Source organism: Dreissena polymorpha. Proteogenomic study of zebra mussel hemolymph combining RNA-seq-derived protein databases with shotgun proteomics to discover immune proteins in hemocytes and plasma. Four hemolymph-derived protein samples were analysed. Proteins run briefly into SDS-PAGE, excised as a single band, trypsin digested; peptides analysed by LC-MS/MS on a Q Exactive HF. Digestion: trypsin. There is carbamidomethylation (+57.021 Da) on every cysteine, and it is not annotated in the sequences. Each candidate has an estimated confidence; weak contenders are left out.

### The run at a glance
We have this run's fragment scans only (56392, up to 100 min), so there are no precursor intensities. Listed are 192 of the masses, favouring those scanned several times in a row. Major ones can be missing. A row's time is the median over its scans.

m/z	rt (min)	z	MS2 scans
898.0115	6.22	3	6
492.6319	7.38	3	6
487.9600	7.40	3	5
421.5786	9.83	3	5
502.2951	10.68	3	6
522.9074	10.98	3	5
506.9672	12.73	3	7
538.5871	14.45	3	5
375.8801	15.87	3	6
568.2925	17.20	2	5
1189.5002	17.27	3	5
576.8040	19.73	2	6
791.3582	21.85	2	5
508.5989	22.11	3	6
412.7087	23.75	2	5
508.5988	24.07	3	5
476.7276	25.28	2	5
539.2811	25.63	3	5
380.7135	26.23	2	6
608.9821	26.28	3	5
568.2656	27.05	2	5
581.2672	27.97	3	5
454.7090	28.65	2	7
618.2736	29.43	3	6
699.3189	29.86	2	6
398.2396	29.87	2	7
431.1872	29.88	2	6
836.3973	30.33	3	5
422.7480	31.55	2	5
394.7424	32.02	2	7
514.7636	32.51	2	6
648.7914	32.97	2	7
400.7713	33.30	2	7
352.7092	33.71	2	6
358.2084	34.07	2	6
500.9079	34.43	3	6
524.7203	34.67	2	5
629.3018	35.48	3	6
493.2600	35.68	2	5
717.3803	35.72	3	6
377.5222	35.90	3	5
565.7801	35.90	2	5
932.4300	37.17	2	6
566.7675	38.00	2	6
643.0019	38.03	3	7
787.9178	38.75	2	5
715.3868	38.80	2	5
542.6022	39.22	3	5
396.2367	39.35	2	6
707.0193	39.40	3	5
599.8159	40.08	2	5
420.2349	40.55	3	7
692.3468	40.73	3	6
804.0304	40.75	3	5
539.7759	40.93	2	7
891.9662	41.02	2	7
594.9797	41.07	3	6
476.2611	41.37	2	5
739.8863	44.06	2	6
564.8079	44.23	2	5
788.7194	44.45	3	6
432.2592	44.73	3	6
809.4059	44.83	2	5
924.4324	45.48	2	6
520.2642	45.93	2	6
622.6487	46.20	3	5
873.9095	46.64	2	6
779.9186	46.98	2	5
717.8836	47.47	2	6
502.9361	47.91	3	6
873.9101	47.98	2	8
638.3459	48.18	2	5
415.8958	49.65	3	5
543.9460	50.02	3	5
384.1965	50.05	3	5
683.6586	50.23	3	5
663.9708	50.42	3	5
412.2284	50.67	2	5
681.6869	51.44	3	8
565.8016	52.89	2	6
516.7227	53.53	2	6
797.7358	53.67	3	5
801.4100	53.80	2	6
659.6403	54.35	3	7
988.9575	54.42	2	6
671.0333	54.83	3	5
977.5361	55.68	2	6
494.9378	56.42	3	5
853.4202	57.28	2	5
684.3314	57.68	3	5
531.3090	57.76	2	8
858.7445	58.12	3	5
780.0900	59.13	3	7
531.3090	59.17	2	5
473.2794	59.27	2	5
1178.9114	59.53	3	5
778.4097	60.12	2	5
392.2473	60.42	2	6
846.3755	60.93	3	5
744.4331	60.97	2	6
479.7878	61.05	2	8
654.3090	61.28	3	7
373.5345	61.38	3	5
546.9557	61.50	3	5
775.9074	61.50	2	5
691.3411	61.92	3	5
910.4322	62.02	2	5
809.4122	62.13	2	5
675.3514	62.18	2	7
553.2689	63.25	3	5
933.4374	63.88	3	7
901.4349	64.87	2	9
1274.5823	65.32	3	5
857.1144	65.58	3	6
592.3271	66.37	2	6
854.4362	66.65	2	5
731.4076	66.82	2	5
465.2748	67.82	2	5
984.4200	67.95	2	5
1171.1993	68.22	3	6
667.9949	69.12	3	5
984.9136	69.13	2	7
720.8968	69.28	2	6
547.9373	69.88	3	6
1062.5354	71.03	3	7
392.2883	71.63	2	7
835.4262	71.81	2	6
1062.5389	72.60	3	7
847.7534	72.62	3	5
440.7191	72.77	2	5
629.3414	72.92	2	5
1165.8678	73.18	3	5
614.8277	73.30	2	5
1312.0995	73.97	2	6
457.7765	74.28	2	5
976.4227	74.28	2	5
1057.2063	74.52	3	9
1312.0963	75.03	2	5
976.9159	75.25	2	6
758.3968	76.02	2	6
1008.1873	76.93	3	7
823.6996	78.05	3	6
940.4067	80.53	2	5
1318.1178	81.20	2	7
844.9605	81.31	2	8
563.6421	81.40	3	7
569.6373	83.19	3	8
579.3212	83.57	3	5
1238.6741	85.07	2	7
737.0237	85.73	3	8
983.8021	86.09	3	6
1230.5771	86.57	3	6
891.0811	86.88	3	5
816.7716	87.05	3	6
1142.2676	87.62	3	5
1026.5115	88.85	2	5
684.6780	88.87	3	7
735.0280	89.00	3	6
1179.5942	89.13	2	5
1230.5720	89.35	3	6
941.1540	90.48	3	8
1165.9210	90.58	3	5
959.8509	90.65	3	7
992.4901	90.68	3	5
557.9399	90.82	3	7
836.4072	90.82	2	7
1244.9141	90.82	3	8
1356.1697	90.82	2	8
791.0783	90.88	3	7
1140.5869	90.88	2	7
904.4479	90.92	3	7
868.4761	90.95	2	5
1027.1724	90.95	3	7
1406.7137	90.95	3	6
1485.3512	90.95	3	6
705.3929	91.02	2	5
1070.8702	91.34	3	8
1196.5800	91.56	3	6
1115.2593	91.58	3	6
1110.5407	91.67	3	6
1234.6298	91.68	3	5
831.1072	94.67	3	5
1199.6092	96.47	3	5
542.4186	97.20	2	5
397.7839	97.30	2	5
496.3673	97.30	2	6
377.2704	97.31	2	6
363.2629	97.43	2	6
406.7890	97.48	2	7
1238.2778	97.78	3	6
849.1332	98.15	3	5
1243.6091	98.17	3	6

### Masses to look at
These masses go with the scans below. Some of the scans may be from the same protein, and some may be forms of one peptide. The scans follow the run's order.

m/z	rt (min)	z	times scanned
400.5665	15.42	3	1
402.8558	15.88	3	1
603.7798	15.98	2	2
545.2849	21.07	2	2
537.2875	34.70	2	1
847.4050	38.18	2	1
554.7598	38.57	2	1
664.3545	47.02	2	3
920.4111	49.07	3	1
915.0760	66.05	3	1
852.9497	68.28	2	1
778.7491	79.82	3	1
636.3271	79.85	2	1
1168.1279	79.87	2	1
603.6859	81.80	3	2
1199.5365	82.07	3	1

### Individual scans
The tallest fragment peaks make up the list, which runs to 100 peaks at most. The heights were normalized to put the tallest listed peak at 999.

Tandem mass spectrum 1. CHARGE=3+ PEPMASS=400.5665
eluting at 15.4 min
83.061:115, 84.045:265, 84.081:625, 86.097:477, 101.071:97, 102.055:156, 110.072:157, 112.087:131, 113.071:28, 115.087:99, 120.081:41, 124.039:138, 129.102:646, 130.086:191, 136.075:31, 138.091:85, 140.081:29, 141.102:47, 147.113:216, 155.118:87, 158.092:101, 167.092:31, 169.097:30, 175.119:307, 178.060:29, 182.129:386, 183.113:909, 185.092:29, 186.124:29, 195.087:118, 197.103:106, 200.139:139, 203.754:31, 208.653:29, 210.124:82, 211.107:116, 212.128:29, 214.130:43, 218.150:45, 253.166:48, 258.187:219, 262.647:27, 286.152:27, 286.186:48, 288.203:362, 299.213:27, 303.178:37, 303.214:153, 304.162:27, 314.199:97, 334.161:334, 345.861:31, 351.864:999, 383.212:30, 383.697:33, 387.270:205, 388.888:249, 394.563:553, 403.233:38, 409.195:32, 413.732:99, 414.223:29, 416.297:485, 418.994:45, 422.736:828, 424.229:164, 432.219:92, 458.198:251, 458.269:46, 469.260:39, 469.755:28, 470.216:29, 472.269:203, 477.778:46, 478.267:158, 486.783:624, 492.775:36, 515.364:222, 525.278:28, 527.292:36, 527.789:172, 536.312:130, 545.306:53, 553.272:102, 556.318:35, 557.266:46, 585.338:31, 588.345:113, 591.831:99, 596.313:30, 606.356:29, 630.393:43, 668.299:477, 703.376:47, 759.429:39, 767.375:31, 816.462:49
Peak identities: y1 +K = 147.113, y2 +R = 303.214, y3 +I = 416.297, y3++ = 208.653, y4 +V = 515.364, y4++ = 258.187, y5 +D = 630.393, y6 +E = 759.429, y7++ +R = 458.269, y8++ +G = 486.783, y9++ +V = 536.312, b9++ = 527.292, y1-H2O = 129.102, y1-NH3 = 130.086, y2-NH3 = 286.186, y8-H2O++ = 477.778, y8-NH3++ = 478.267, b2-H2O = 210.124, b2-NH3 = 211.107, b4-NH3 = 424.229, b4-H2O++ = 212.128, b5-NH3 = 553.272, b6-NH3 = 668.299, b6-H2O++ = 334.161, b7-NH3 = 767.375, b7-H2O++ = 383.697, a1 = 101.071, a2 = 200.139, p-H2O+++ = 394.563, internal-GRED = 458.198, imm(E-H2O) = 84.045, imm(K-NH3) = 84.081, imm(L/I) = 86.097, imm(E) = 102.055, imm(R-NH3) = 112.087
Interpretation: QVGREDVIRK
Confidence in the match: 0.99
Other candidates: n/a
Source protein: Ankyrin (DPMN_032705, A0A9D4RI74)

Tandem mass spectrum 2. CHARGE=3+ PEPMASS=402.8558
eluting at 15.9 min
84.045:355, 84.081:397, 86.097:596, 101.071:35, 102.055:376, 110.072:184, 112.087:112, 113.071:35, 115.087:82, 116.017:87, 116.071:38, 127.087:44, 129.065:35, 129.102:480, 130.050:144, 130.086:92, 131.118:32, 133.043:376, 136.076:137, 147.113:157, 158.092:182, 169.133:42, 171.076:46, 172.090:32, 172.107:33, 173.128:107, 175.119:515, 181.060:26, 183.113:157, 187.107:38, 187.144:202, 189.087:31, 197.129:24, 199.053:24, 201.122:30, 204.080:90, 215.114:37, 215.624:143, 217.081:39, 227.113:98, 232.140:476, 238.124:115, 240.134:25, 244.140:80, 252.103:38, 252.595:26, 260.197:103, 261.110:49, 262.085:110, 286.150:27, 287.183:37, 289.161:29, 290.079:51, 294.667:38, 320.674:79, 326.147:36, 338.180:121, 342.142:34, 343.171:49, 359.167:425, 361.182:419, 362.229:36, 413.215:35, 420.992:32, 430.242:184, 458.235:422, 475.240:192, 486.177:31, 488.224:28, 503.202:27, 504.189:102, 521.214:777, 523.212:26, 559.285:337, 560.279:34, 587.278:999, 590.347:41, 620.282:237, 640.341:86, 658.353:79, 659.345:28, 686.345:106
Peak identities: y1 +R = 175.119, y2 +G = 232.140, y3 +E = 361.182, y4 +C = 521.214, y4++ = 261.110, y5 +V = 620.282, b2 +SR = 244.140, b3 +D = 359.167, b4 +V = 458.235, b5 +E = 587.278, b6 +V = 686.345, y1-NH3 = 158.092, y2-NH3 = 215.114, y3-H2O = 343.171, y3-H2O++ = 172.090, y4-H2O = 503.202, y4-NH3 = 504.189, y4-H2O++ = 252.103, y4-NH3++ = 252.595, b2-NH3 = 227.113, b3-NH3 = 342.142, a4 = 430.242, a5 = 559.285, a6 = 658.353, internal-CE-CO = 262.085, internal-CE = 290.079, imm(E-H2O) = 84.045, imm(E) = 102.055, imm(R-NH3) = 112.087, imm(C(cam)) = 133.043
Interpretation: SRDVEVCEGR
Confidence in the match: 0.99
Other candidates: n/a
Source protein: Ankyrin (DPMN_032705, A0A9D4RI74)

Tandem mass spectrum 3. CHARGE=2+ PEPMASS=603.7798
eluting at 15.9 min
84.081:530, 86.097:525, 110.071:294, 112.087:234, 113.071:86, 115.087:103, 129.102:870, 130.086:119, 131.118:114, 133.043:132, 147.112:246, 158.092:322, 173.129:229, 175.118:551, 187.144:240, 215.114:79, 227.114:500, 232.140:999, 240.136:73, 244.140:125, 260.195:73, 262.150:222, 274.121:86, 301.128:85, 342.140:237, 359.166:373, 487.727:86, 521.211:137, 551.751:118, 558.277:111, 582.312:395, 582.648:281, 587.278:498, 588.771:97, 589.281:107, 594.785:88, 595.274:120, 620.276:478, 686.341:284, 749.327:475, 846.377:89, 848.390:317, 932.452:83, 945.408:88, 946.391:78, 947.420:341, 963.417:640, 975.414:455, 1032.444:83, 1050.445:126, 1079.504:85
Same neutral mass as scan 2, at another charge and at about the same time. Shared peaks include scan 2's b2, b3, b5, b6, y1, y2, y4 and y5.
Peak identities: y1 +R = 175.118, y2 +G = 232.140, y4 +CE = 521.211, y5 +V = 620.276, y6 +E = 749.327, y7 +V = 848.390, y8 +D = 963.417, b2 +SR = 244.140, b3 +D = 359.166, b5 +VE = 587.278, b6 +V = 686.341, b7 +C = 846.377, b8 +E = 975.414, b9 +G = 1032.444, y1-NH3 = 158.092, y2-NH3 = 215.114, y8-H2O = 945.408, y8-NH3 = 946.391, y9-NH3++ = 551.751, b2-NH3 = 227.114, b3-NH3 = 342.140, a8 = 947.420, p-NH3++ = 595.274, imm(R-NH3) = 112.087, imm(C(cam)) = 133.043
Interpretation: SRDVEVCEGR
Confidence in the match: 0.99
Other candidates: n/a
Source protein: Ankyrin (DPMN_032705, A0A9D4RI74)

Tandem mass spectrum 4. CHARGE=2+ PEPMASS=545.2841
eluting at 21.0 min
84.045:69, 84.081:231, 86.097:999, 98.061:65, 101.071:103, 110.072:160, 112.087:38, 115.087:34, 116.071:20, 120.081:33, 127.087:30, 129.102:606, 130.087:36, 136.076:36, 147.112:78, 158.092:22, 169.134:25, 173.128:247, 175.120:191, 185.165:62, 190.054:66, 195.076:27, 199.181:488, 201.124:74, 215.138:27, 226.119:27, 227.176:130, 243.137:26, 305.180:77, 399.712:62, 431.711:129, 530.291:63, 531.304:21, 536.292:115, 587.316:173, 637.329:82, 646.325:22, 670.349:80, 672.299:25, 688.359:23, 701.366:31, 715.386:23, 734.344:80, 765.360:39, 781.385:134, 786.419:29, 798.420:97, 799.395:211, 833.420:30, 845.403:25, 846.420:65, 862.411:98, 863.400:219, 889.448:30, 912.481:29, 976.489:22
Peak identities: y1 +K = 147.112, y3 +GT = 305.180, y5 +PQ = 530.291, y6 +G = 587.316, y7 +M(ox) = 734.344, y8 +E = 863.400, y9 +I = 976.489, b2 +II = 227.176, y1-H2O = 129.102, y1-NH3 = 130.087, y7-CH4SO = 670.349, y8-CH4SO = 799.395, y9-CH4SO = 912.481, a2 = 199.181, imm(E-H2O) = 84.045, imm(K-NH3) = 84.081, imm(L/I) = 86.097, imm(Q) = 101.071
Interpretation: IIEM(ox)GPQGTK
Confidence in the match: 0.99
Other candidates: n/a
Source protein: Ankyrin (DPMN_032705, A0A9D4RI74)

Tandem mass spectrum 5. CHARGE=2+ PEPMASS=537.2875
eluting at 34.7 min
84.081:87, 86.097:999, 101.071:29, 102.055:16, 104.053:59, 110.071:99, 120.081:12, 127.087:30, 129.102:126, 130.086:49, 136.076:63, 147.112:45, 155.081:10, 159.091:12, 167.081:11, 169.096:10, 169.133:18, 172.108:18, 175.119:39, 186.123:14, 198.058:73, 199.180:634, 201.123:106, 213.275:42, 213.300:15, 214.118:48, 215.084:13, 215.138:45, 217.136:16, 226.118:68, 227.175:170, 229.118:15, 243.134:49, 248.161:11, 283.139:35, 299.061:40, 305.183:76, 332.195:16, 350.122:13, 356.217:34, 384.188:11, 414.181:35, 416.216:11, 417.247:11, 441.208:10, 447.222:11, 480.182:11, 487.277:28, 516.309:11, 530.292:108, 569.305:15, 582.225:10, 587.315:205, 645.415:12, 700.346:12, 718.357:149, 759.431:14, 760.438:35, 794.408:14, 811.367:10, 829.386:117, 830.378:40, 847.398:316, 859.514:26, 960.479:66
Against scan 4, the neutral mass is about 15.99 Da lighter. Recurring here: that scan's b2, y1, y3, y5 and y6. Moved by the same mass: that scan's y7 to 718.357, y8 to 847.398, y9 to 960.479.
Peak identities: y1 +K = 147.112, y2 +T = 248.161, y3 +G = 305.183, y5 +PQ = 530.292, y6 +G = 587.315, y7 +M = 718.357, y8 +E = 847.398, y9 +I = 960.479, b2 +II = 227.175, b3 +E = 356.217, y1-H2O = 129.102, y1-NH3 = 130.086, y4-NH3 = 416.216, y6-H2O = 569.305, y7-H2O = 700.346, y8-H2O = 829.386, y8-NH3 = 830.378, a2 = 199.180, internal-GP-CO = 127.087, internal-GP = 155.081, internal-IE-CO = 215.138, internal-PQ = 226.118, internal-IE = 243.134, internal-GPQ = 283.139, internal-PQGT = 384.188, internal-MGPQ = 414.181, imm(K-NH3) = 84.081, imm(L/I) = 86.097, imm(Q) = 101.071, imm(E) = 102.055, imm(M) = 104.053
Interpretation: IIEMGPQGTK
Confidence in the match: 0.99
Other candidates: n/a
Source protein: Ankyrin (DPMN_032705, A0A9D4RI74)

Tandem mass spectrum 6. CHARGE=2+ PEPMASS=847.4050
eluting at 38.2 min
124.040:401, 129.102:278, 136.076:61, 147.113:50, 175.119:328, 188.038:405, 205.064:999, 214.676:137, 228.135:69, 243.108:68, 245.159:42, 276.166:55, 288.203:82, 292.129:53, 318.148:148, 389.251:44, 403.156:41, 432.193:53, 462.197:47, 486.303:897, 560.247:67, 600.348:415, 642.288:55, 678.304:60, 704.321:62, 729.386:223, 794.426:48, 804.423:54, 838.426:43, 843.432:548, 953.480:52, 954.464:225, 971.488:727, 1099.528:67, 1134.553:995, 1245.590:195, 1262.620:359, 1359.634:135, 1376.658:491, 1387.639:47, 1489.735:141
Peak identities: y1 +R = 175.119, y2 +L = 288.203, y3 +T = 389.251, y4 +P = 486.303, y5 +N = 600.348, y6 +E = 729.386, y7 +N = 843.432, y8 +Q = 971.488, y9 +Y = 1134.553, y10 +Q = 1262.620, y11 +N = 1376.658, y12 +I = 1489.735, b2 +GM(ox) = 205.064, b3 +I = 318.148, b4 +N = 432.193, b5 +Q = 560.247, y8-H2O = 953.480, y8-NH3 = 954.464, y10-NH3 = 1245.590, y11-NH3 = 1359.634, internal-IN = 228.135, internal-NQ = 243.108, internal-QY = 292.129, imm(Y) = 136.076
Interpretation: GM(ox)INQYQNENPTLR
Confidence in the match: 0.99
Other candidates: n/a
Source protein: Ankyrin (DPMN_032705, A0A9D4RI74)

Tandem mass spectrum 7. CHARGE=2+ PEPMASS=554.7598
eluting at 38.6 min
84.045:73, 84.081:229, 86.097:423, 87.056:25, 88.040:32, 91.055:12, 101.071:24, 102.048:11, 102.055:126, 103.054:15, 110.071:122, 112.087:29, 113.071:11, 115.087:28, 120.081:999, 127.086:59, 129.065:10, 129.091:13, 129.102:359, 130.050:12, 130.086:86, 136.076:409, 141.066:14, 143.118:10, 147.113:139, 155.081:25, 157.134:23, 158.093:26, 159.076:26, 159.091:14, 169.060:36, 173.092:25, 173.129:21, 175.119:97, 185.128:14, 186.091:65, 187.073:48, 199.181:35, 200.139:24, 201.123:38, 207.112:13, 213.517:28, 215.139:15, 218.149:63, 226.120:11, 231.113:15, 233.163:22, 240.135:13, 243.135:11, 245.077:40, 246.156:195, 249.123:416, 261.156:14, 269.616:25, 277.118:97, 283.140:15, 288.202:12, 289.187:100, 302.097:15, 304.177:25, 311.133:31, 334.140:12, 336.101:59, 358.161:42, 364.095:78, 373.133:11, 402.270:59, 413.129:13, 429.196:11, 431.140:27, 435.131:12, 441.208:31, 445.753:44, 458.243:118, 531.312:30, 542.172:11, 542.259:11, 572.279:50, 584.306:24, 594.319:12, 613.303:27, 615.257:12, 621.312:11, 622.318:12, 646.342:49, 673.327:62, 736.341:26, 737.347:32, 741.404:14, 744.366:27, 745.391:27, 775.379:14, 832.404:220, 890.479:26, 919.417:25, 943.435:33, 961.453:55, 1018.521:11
Peak identities: y1 +K = 147.113, y2 +A = 218.149, y3 +A = 289.187, y4 +L = 402.270, y5 +E = 531.312, y6 +D = 646.342, y7 +E = 775.379, y8 +G = 832.404, y9 +E = 961.453, b2 +FE = 277.118, b3 +G = 334.140, y1-H2O = 129.102, y1-NH3 = 130.086, y2-H2O = 200.139, y2-NH3 = 201.123, y9-H2O = 943.435, a2 = 249.123, internal-LA-CO = 157.134, internal-EG-CO = 159.076, internal-EG-H2O = 169.060, internal-LA = 185.128, internal-EG = 187.073, internal-EL-CO = 215.139, internal-EL = 243.135, internal-ED = 245.077, internal-GED = 302.097, internal-DEL = 358.161, internal-DELA = 429.196, internal-EGED = 431.140, imm(E-H2O) = 84.045, imm(K-NH3) = 84.081, imm(L/I) = 86.097, imm(D) = 88.040, imm(E) = 102.055, imm(F) = 120.081
Interpretation: FEGEDELAAK
Confidence in the match: 0.99
Other candidates: n/a
Source protein: Ankyrin (DPMN_032705, A0A9D4RI74)

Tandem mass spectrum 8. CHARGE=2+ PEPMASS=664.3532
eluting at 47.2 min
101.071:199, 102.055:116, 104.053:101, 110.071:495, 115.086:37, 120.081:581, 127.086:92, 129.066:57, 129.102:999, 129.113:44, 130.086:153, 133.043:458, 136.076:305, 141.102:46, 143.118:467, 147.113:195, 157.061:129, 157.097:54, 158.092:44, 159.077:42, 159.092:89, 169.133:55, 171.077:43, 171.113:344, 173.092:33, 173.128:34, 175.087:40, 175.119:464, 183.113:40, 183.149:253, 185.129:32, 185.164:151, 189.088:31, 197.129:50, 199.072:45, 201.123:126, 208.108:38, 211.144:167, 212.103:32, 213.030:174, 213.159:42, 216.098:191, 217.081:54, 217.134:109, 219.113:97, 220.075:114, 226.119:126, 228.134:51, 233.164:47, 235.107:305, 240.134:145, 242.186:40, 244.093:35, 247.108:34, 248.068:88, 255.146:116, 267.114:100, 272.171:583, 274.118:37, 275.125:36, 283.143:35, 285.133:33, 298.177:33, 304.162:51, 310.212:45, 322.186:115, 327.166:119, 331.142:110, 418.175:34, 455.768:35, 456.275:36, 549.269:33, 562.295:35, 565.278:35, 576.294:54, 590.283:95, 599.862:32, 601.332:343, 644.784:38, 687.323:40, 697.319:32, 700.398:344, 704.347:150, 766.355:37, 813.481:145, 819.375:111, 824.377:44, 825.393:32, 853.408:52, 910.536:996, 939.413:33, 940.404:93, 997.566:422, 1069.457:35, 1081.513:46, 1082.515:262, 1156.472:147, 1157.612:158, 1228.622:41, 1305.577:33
Peak identities: y1 +R = 175.119, y2 +P = 272.171, y5 +TVE = 601.332, y6 +V = 700.398, y7 +I = 813.481, y8 +P = 910.536, y8++ = 455.768, y9 +S = 997.566, y11 +AC = 1228.622, b2 +VA = 171.113, b3 +C = 331.142, b4 +S = 418.175, y1-NH3 = 158.092, y2-NH3 = 255.146, a2 = 143.118, internal-SPI = 298.177, internal-PIV = 310.212, imm(E) = 102.055, imm(R) = 129.113, imm(C(cam)) = 133.043
Interpretation: VACSPIVTVEPR
Confidence in the match: 0.99
Other candidates: n/a
Source protein: Ankyrin (DPMN_032705, A0A9D4RI74)

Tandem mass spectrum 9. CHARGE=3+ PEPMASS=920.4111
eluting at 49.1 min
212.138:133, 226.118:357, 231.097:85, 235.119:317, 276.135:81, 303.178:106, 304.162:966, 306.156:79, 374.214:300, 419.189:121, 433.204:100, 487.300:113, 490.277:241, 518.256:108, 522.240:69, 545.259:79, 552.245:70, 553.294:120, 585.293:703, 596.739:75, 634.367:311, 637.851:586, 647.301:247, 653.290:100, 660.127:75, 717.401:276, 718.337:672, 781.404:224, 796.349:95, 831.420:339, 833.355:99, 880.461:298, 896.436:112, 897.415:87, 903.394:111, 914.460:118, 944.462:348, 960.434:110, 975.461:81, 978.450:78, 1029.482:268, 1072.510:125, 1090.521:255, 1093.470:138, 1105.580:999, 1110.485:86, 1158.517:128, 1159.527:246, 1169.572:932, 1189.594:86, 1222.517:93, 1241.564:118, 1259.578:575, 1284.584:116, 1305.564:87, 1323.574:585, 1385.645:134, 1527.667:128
Peak identities: y2 +ER = 304.162, y3 +D = 419.189, y4 +V = 518.256, y5 +E = 647.301, y6 +A = 718.337, y7 +I = 831.420, y8 +M(ox) = 978.450, y9 +D = 1093.470, y10 +E = 1222.517, b5 = 490.277, b10 = 975.461, b11++ +N = 545.259, b13 +M(ox)S = 1323.574, y8-CH4SO = 914.460, y8-H2O = 960.434, y9-CH4SO = 1029.482, y11-CH4SO = 1259.578, b13-H2O = 1305.564, internal-APH = 306.156
Interpretation: IAPHAPSEGDNM(ox)SITEDM(ox)IAEVDER
Confidence in the match: 0.99
Other candidates: n/a
Source protein: Ankyrin (DPMN_032705, A0A9D4RI74)

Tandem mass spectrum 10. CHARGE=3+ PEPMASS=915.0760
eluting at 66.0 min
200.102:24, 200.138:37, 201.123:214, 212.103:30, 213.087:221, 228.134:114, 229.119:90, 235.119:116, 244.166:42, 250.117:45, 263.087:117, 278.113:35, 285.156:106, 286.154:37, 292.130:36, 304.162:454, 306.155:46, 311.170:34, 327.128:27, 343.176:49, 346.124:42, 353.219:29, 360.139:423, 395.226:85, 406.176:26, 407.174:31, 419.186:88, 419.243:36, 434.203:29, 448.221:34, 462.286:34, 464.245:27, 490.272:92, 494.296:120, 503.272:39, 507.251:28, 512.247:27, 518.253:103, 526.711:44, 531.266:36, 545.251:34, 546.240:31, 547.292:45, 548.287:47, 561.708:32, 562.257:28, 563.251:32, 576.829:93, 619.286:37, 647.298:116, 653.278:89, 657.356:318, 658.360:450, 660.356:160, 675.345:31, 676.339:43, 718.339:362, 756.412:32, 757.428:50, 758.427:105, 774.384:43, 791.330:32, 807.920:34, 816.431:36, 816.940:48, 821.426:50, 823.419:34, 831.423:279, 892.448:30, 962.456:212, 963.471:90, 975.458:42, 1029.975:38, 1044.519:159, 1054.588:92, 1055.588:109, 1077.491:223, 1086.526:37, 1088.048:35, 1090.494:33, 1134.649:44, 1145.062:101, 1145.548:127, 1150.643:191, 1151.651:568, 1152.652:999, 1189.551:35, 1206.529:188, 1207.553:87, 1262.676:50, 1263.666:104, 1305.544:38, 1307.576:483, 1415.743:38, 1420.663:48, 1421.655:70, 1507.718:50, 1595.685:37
Against scan 9, the neutral mass is about 16.01 Da lighter. Recurring here: scan 9's b10, b11++, y2, y3, y4, y5, y6 and y7. Shifted by that mass: that scan's y8 to 962.456, y10 to 1206.529.
Peak identities: y2 +ER = 304.162, y3 +D = 419.186, y4 +V = 518.253, y5 +E = 647.298, y6 +A = 718.339, y7 +I = 831.423, y8 +M = 962.456, y9 +D = 1077.491, y10 +E = 1206.529, y11 +T = 1307.576, y12 +I = 1420.663, y13 +S = 1507.718, b4 = 419.243, b5 +A = 490.272, b10 = 975.458, b11++ +N = 545.251, y2-H2O = 286.154, b13-H2O = 1305.544, b13-H2O++ = 653.278, internal-APH = 306.155, internal-TED = 346.124, internal-PHAPSE = 619.286, y12 isotope = 1421.655
Interpretation: IAPHAPSEGDNM(ox)SITEDMIAEVDER
Confidence in the match: 0.99
Other candidates: n/a
Source protein: Ankyrin (DPMN_032705, A0A9D4RI74)

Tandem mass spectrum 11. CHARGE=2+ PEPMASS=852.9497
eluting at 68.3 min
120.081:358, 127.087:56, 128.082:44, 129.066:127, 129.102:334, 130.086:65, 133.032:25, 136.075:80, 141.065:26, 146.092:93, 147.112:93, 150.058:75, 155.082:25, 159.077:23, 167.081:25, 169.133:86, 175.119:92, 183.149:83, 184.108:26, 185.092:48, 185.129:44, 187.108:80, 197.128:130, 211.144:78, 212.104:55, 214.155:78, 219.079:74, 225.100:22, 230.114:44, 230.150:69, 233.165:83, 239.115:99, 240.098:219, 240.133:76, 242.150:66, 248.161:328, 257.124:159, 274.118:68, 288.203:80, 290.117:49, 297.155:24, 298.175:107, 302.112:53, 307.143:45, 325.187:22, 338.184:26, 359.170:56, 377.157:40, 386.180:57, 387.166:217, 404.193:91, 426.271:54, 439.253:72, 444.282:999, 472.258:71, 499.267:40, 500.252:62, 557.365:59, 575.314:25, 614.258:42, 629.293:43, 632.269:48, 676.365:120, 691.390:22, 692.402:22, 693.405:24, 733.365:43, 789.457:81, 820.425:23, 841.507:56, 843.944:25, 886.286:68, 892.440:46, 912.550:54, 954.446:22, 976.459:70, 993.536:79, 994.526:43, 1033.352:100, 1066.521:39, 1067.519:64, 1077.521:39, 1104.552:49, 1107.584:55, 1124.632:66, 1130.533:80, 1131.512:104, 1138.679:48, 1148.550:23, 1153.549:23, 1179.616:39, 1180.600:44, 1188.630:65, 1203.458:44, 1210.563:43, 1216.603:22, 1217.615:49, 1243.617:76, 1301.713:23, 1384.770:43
Peak identities: y1 +K = 147.112, y2 +T = 248.161, y4 +PV = 444.282, y5 +I = 557.365, y8 +GNL = 841.507, y9 +A = 912.550, y11 +EM(ox) = 1188.630, y12 +I = 1301.713, b2 +QQ = 257.124, b3 +F = 404.193, b10 = 1148.550, y1-H2O = 129.102, y1-NH3 = 130.086, y2-H2O = 230.150, y4-H2O = 426.271, y11-CH4SO = 1124.632, b2-H2O = 239.115, b2-NH3 = 240.098, b3-H2O = 386.180, b3-NH3 = 387.166, b4-H2O = 499.267, b4-NH3 = 500.252, b5-NH3 = 629.293, b10-H2O = 1130.533, b10-NH3 = 1131.512, b11-H2O = 1243.617, p-H2O++ = 843.944, internal-AG = 129.066, internal-PV-CO = 169.133, internal-IP-CO = 183.149, internal-PV = 197.128, internal-IP = 211.144, internal-M(ox)A = 219.079, internal-PVT = 298.175, imm(F) = 120.081
Interpretation: QQFIEM(ox)AGNLIPVTK
Confidence in the match: 0.99
Other candidates: n/a
Source protein: Ankyrin (DPMN_032705, A0A9D4RI74)

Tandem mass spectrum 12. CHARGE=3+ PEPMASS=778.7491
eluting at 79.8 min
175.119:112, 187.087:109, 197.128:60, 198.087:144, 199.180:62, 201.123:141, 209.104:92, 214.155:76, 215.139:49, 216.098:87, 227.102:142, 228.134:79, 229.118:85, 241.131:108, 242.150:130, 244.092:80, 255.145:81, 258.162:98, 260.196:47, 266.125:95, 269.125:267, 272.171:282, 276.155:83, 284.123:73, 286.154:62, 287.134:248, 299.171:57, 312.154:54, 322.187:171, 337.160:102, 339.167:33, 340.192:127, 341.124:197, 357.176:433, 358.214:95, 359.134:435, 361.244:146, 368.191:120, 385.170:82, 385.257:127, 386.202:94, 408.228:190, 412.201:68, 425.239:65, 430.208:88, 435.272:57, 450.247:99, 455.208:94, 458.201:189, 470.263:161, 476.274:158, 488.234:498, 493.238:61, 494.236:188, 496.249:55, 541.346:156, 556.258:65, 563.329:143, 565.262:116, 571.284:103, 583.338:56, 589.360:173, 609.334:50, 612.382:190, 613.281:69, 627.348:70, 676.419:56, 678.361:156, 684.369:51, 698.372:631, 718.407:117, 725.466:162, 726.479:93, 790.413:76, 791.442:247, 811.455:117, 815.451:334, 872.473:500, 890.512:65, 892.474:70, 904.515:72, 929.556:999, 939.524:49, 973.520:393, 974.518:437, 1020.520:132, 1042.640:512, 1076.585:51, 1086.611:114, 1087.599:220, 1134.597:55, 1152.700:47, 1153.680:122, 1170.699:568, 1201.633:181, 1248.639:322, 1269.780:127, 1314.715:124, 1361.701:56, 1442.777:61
Peak identities: y2 +IK = 260.196, y3 +T = 361.244, y4 +D = 476.274, y5 +I = 589.360, y6 +E = 718.407, y7 +P = 815.451, y7++ = 408.228, y8 +G = 872.473, y9 +T = 973.520, y10 +I = 1086.611, y11 +D = 1201.633, y12 +L = 1314.715, y13 +Q = 1442.777, y14++ +H = 790.413, b3 +GDW = 359.134, b4 +V = 458.201, b5 +I = 571.284, b6 +L = 684.369, b8 +AH = 892.474, b9 +Q = 1020.520, b11 +LD = 1248.639, b12 +I = 1361.701, b3-H2O = 341.124, a4 = 430.208, internal-GPE = 284.123, internal-LAH = 322.187, internal-AHQ = 337.160, internal-QLD = 357.176, internal-TGPE = 385.170, internal-ILAH = 435.272, internal-LAHQ = 450.247, internal-QLDI = 470.263, internal-HQLD = 494.236, internal-PEIDT = 556.258, y9 isotope = 974.518
Interpretation: GDWVILAHQLDITGPEIDTIK
Confidence in the match: 0.99
Other candidates: n/a
Source protein: Ankyrin (DPMN_032705, A0A9D4RI74)

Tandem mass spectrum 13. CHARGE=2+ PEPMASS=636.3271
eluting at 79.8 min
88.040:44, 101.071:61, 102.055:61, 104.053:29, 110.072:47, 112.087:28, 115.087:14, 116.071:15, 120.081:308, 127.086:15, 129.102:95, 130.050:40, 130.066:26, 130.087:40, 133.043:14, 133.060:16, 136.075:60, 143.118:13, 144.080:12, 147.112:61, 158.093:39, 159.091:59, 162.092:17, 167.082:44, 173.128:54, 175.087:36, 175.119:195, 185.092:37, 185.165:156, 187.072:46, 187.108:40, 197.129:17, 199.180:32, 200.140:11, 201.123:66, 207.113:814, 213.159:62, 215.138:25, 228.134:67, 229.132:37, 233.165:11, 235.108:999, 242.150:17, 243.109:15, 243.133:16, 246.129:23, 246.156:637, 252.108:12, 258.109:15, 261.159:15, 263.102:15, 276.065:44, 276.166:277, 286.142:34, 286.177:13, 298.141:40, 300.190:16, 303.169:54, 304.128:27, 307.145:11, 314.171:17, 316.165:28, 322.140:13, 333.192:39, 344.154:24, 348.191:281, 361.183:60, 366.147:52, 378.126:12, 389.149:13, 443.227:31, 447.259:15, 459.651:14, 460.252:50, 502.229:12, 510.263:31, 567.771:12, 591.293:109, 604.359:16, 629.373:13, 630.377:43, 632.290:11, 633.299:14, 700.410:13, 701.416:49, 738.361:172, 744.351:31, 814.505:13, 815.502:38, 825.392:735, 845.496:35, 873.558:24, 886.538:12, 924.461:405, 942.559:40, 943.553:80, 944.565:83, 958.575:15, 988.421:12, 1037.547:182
Peak identities: y1 +R = 175.119, y2 +A = 246.156, y3 +D = 361.183, y4 +V = 460.252, y5 +M = 591.293, y6 +F = 738.361, y7 +S = 825.392, y8 +V = 924.461, y9 +L = 1037.547, b2 +SF = 235.108, b3 +L = 348.191, b4 +V = 447.259, y1-NH3 = 158.093, y2-NH3 = 229.132, y3-NH3 = 344.154, y4-NH3 = 443.227, a2 = 207.113, internal-LV-CO = 185.165, internal-DA = 187.072, internal-VS = 187.108, internal-LV = 213.159, internal-FL-CO = 233.165, internal-FL = 261.159, internal-LVS = 300.190, internal-SFM = 366.147, imm(D) = 88.040, imm(M) = 104.053, imm(R-NH3) = 112.087, imm(F) = 120.081
Interpretation: SFLVSFMVDAR
Confidence in the match: 0.99
Other candidates: n/a
Source protein: Ankyrin (DPMN_032705, A0A9D4RI74)

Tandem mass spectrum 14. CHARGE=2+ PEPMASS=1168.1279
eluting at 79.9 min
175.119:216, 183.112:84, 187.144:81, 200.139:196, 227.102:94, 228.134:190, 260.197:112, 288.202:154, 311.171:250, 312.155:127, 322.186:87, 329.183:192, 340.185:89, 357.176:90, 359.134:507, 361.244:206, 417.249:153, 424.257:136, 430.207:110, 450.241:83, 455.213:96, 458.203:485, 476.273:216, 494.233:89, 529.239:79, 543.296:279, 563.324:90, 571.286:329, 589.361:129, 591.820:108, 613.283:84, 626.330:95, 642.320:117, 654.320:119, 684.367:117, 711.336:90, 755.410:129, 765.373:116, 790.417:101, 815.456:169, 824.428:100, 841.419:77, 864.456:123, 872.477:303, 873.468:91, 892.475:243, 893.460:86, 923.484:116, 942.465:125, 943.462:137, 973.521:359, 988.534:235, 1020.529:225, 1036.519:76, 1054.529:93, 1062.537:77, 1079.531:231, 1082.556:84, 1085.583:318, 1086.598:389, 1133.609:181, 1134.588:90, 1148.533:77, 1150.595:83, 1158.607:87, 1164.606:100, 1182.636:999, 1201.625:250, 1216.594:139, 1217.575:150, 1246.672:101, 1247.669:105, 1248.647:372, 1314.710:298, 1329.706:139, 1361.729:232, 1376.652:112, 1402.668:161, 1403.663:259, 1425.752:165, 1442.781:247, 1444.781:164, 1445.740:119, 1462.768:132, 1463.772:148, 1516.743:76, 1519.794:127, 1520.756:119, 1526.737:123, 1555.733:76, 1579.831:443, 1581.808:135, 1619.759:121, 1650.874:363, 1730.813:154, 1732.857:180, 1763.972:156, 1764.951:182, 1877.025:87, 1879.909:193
Peak identities: y2 +IK = 260.197, y3 +T = 361.244, y4 +D = 476.273, y5 +I = 589.361, y7 +PE = 815.456, y8 +G = 872.477, y9 +T = 973.521, y10 +I = 1086.598, y11 +D = 1201.625, y12 +L = 1314.710, y13 +Q = 1442.781, y14 +H = 1579.831, y14++ = 790.417, y15 +A = 1650.874, y16 +L = 1763.972, y17 +I = 1877.025, b3 +GDW = 359.134, b4 +V = 458.203, b5 +I = 571.286, b6 +L = 684.367, b7 +A = 755.410, b8 +H = 892.475, b9 +Q = 1020.529, b10 +L = 1133.609, b11 +D = 1248.647, b12 +I = 1361.729, b13 +T = 1462.768, b14 +G = 1519.794, y13-NH3 = 1425.752, y16-H2O++ = 873.468, b13-H2O = 1444.781, b13-NH3 = 1445.740, b16-H2O++ = 864.456, b20-H2O++ = 1085.583, a4 = 430.207, a5 = 543.296, p-H2O++ = 1158.607, internal-PE = 227.102, internal-LAH = 322.186, internal-PEI = 340.185, internal-QLD = 357.176, internal-PEID = 455.213, internal-HQLD = 494.233, b13 isotope = 1463.772
Interpretation: GDWVILAHQLDITGPEIDTIK isolated at M+1
Confidence in the match: 0.99
Other candidates: n/a
Source protein: Ankyrin (DPMN_032705, A0A9D4RI74)

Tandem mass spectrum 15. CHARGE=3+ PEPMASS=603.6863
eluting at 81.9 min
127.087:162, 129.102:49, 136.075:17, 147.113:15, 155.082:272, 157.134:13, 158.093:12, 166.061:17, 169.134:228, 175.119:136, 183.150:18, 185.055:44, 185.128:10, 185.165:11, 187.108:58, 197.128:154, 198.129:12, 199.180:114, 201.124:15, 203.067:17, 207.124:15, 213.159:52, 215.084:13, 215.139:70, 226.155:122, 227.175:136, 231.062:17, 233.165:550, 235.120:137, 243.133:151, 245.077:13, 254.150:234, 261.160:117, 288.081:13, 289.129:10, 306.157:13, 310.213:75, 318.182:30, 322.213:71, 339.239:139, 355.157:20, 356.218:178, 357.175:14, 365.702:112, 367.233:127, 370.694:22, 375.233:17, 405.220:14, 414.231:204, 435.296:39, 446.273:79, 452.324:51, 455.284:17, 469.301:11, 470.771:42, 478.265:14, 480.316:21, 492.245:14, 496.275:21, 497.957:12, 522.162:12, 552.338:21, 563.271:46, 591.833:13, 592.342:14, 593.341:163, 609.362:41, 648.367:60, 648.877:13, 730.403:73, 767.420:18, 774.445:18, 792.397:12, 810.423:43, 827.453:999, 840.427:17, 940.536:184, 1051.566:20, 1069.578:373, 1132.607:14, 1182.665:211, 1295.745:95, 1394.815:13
Peak identities: y1 +R = 175.119, y3 +SL = 375.233, y4 +A = 446.273, y5 +F = 593.341, y6 +H = 730.403, y6++ = 365.702, y7 +P = 827.453, y7++ = 414.231, y8 +I = 940.536, y8++ = 470.771, y9 +E = 1069.578, y10 +I = 1182.665, y10++ = 591.833, y11 +L = 1295.745, y12 +V = 1394.815, y13+++ +P = 497.957, b2 +FL = 261.160, b3 +G = 318.182, y1-NH3 = 158.093, y7-NH3 = 810.423, y7-H2O++ = 405.220, y9-H2O = 1051.566, a2 = 233.165, internal-GP-CO = 127.087, internal-GP = 155.082, internal-PV-CO = 169.134, internal-VL-CO = 185.165, internal-PV = 197.128, internal-LI-CO = 199.180, internal-SL = 201.124, internal-PH-CO = 207.124, internal-VL = 213.159, internal-IE-CO = 215.139, internal-LI = 227.175, internal-PH = 235.120, internal-IE = 243.133, internal-GPV = 254.150, internal-PVL = 310.213, internal-LIE = 356.218, internal-LGPV = 367.233, internal-VLIE = 455.284, internal-LIEI = 469.301, internal-PVLIE = 552.338, internal-PV isotope = 198.129
Interpretation: FLGPVLIEIPHFASLR
Confidence in the match: 0.99
Other candidates: n/a
Source protein: Ankyrin (DPMN_032705, A0A9D4RI74)

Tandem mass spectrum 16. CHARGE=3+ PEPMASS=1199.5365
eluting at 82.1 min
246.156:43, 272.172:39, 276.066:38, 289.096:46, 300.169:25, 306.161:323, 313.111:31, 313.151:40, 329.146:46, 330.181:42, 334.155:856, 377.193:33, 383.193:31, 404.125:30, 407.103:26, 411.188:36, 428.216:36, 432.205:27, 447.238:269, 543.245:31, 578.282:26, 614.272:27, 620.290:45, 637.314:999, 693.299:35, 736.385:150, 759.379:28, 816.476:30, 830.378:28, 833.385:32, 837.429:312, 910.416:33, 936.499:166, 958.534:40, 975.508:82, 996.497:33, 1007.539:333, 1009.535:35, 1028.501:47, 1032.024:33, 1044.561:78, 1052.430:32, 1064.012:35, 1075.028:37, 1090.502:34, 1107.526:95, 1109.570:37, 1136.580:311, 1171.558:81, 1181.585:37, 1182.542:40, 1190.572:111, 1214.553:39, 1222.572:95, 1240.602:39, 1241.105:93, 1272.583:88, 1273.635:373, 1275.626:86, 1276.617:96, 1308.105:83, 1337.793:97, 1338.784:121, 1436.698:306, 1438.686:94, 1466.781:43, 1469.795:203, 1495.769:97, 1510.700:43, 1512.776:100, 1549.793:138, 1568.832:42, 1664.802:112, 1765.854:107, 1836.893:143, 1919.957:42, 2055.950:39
Peak identities: y2 +AR = 246.156, y3 +M = 377.193, y5 +PY = 637.314, y6 +V = 736.385, y7 +T = 837.429, y8 +V = 936.499, y9 +A = 1007.539, y10 +E = 1136.580, y11 +H = 1273.635, y12 +Y = 1436.698, y13 +I = 1549.793, y14 +D = 1664.802, y15 +T = 1765.854, y16 +A = 1836.893, y21++ = 1171.558, y23++ +TT = 1272.583, y24++ +A = 1308.105, b2 +FW = 334.155, b3 +L = 447.238, b4 +M = 578.282, b5 +D = 693.299, b8 +CQA = 1052.430, y5-NH3 = 620.290, a2 = 306.161, internal-DC = 276.066, internal-CQ = 289.096, internal-WL = 300.169, internal-DCQ = 404.125, internal-MDC = 407.103
Interpretation: FWLMDCQATTESAAM(ox)ATDIYHEAVTVPYMAR isolated at M+1
Confidence in the match: 0.98
Other candidates: n/a
Source protein: Ankyrin (DPMN_032705, A0A9D4RI74)

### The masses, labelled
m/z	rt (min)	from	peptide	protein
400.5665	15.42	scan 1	QVGREDVIRK	Ankyrin (A0A9D4RI74)
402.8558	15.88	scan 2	SRDVEVCEGR	Ankyrin (A0A9D4RI74)
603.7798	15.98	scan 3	SRDVEVCEGR	Ankyrin (A0A9D4RI74)
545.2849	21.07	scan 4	IIEM(ox)GPQGTK	Ankyrin (A0A9D4RI74)
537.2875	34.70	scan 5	IIEMGPQGTK	Ankyrin (A0A9D4RI74)
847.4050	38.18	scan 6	GM(ox)INQYQNENPTLR	Ankyrin (A0A9D4RI74)
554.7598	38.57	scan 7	FEGEDELAAK	Ankyrin (A0A9D4RI74)
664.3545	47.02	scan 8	VACSPIVTVEPR	Ankyrin (A0A9D4RI74)
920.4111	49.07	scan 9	IAPHAPSEGDNM(ox)SITEDM(ox)IAEVDER	Ankyrin (A0A9D4RI74)
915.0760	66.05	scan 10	IAPHAPSEGDNM(ox)SITEDMIAEVDER	Ankyrin (A0A9D4RI74)
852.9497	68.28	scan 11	QQFIEM(ox)AGNLIPVTK	Ankyrin (A0A9D4RI74)
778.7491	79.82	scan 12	GDWVILAHQLDITGPEIDTIK	Ankyrin (A0A9D4RI74)
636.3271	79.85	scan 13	SFLVSFMVDAR	Ankyrin (A0A9D4RI74)
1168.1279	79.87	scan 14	GDWVILAHQLDITGPEIDTIK isolated at M+1	Ankyrin (A0A9D4RI74)
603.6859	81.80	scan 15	FLGPVLIEIPHFASLR	Ankyrin (A0A9D4RI74)
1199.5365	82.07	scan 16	FWLMDCQATTESAAM(ox)ATDIYHEAVTVPYMAR isolated at M+1	Ankyrin (A0A9D4RI74)

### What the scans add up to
- Scans 1, 2, 3, 4, 5, 6, 7, 8, 9, 10, 11, 12, 13, 14, 15 and 16: 12 peptides of Ankyrin (DPMN_032705, A0A9D4RI74). These scans cover residues 7-17, 70-95, 144-153, 230-241, 262-275, 315-345, 386-410, 523-543, 579-588 and 666-690 of its 1336 residues.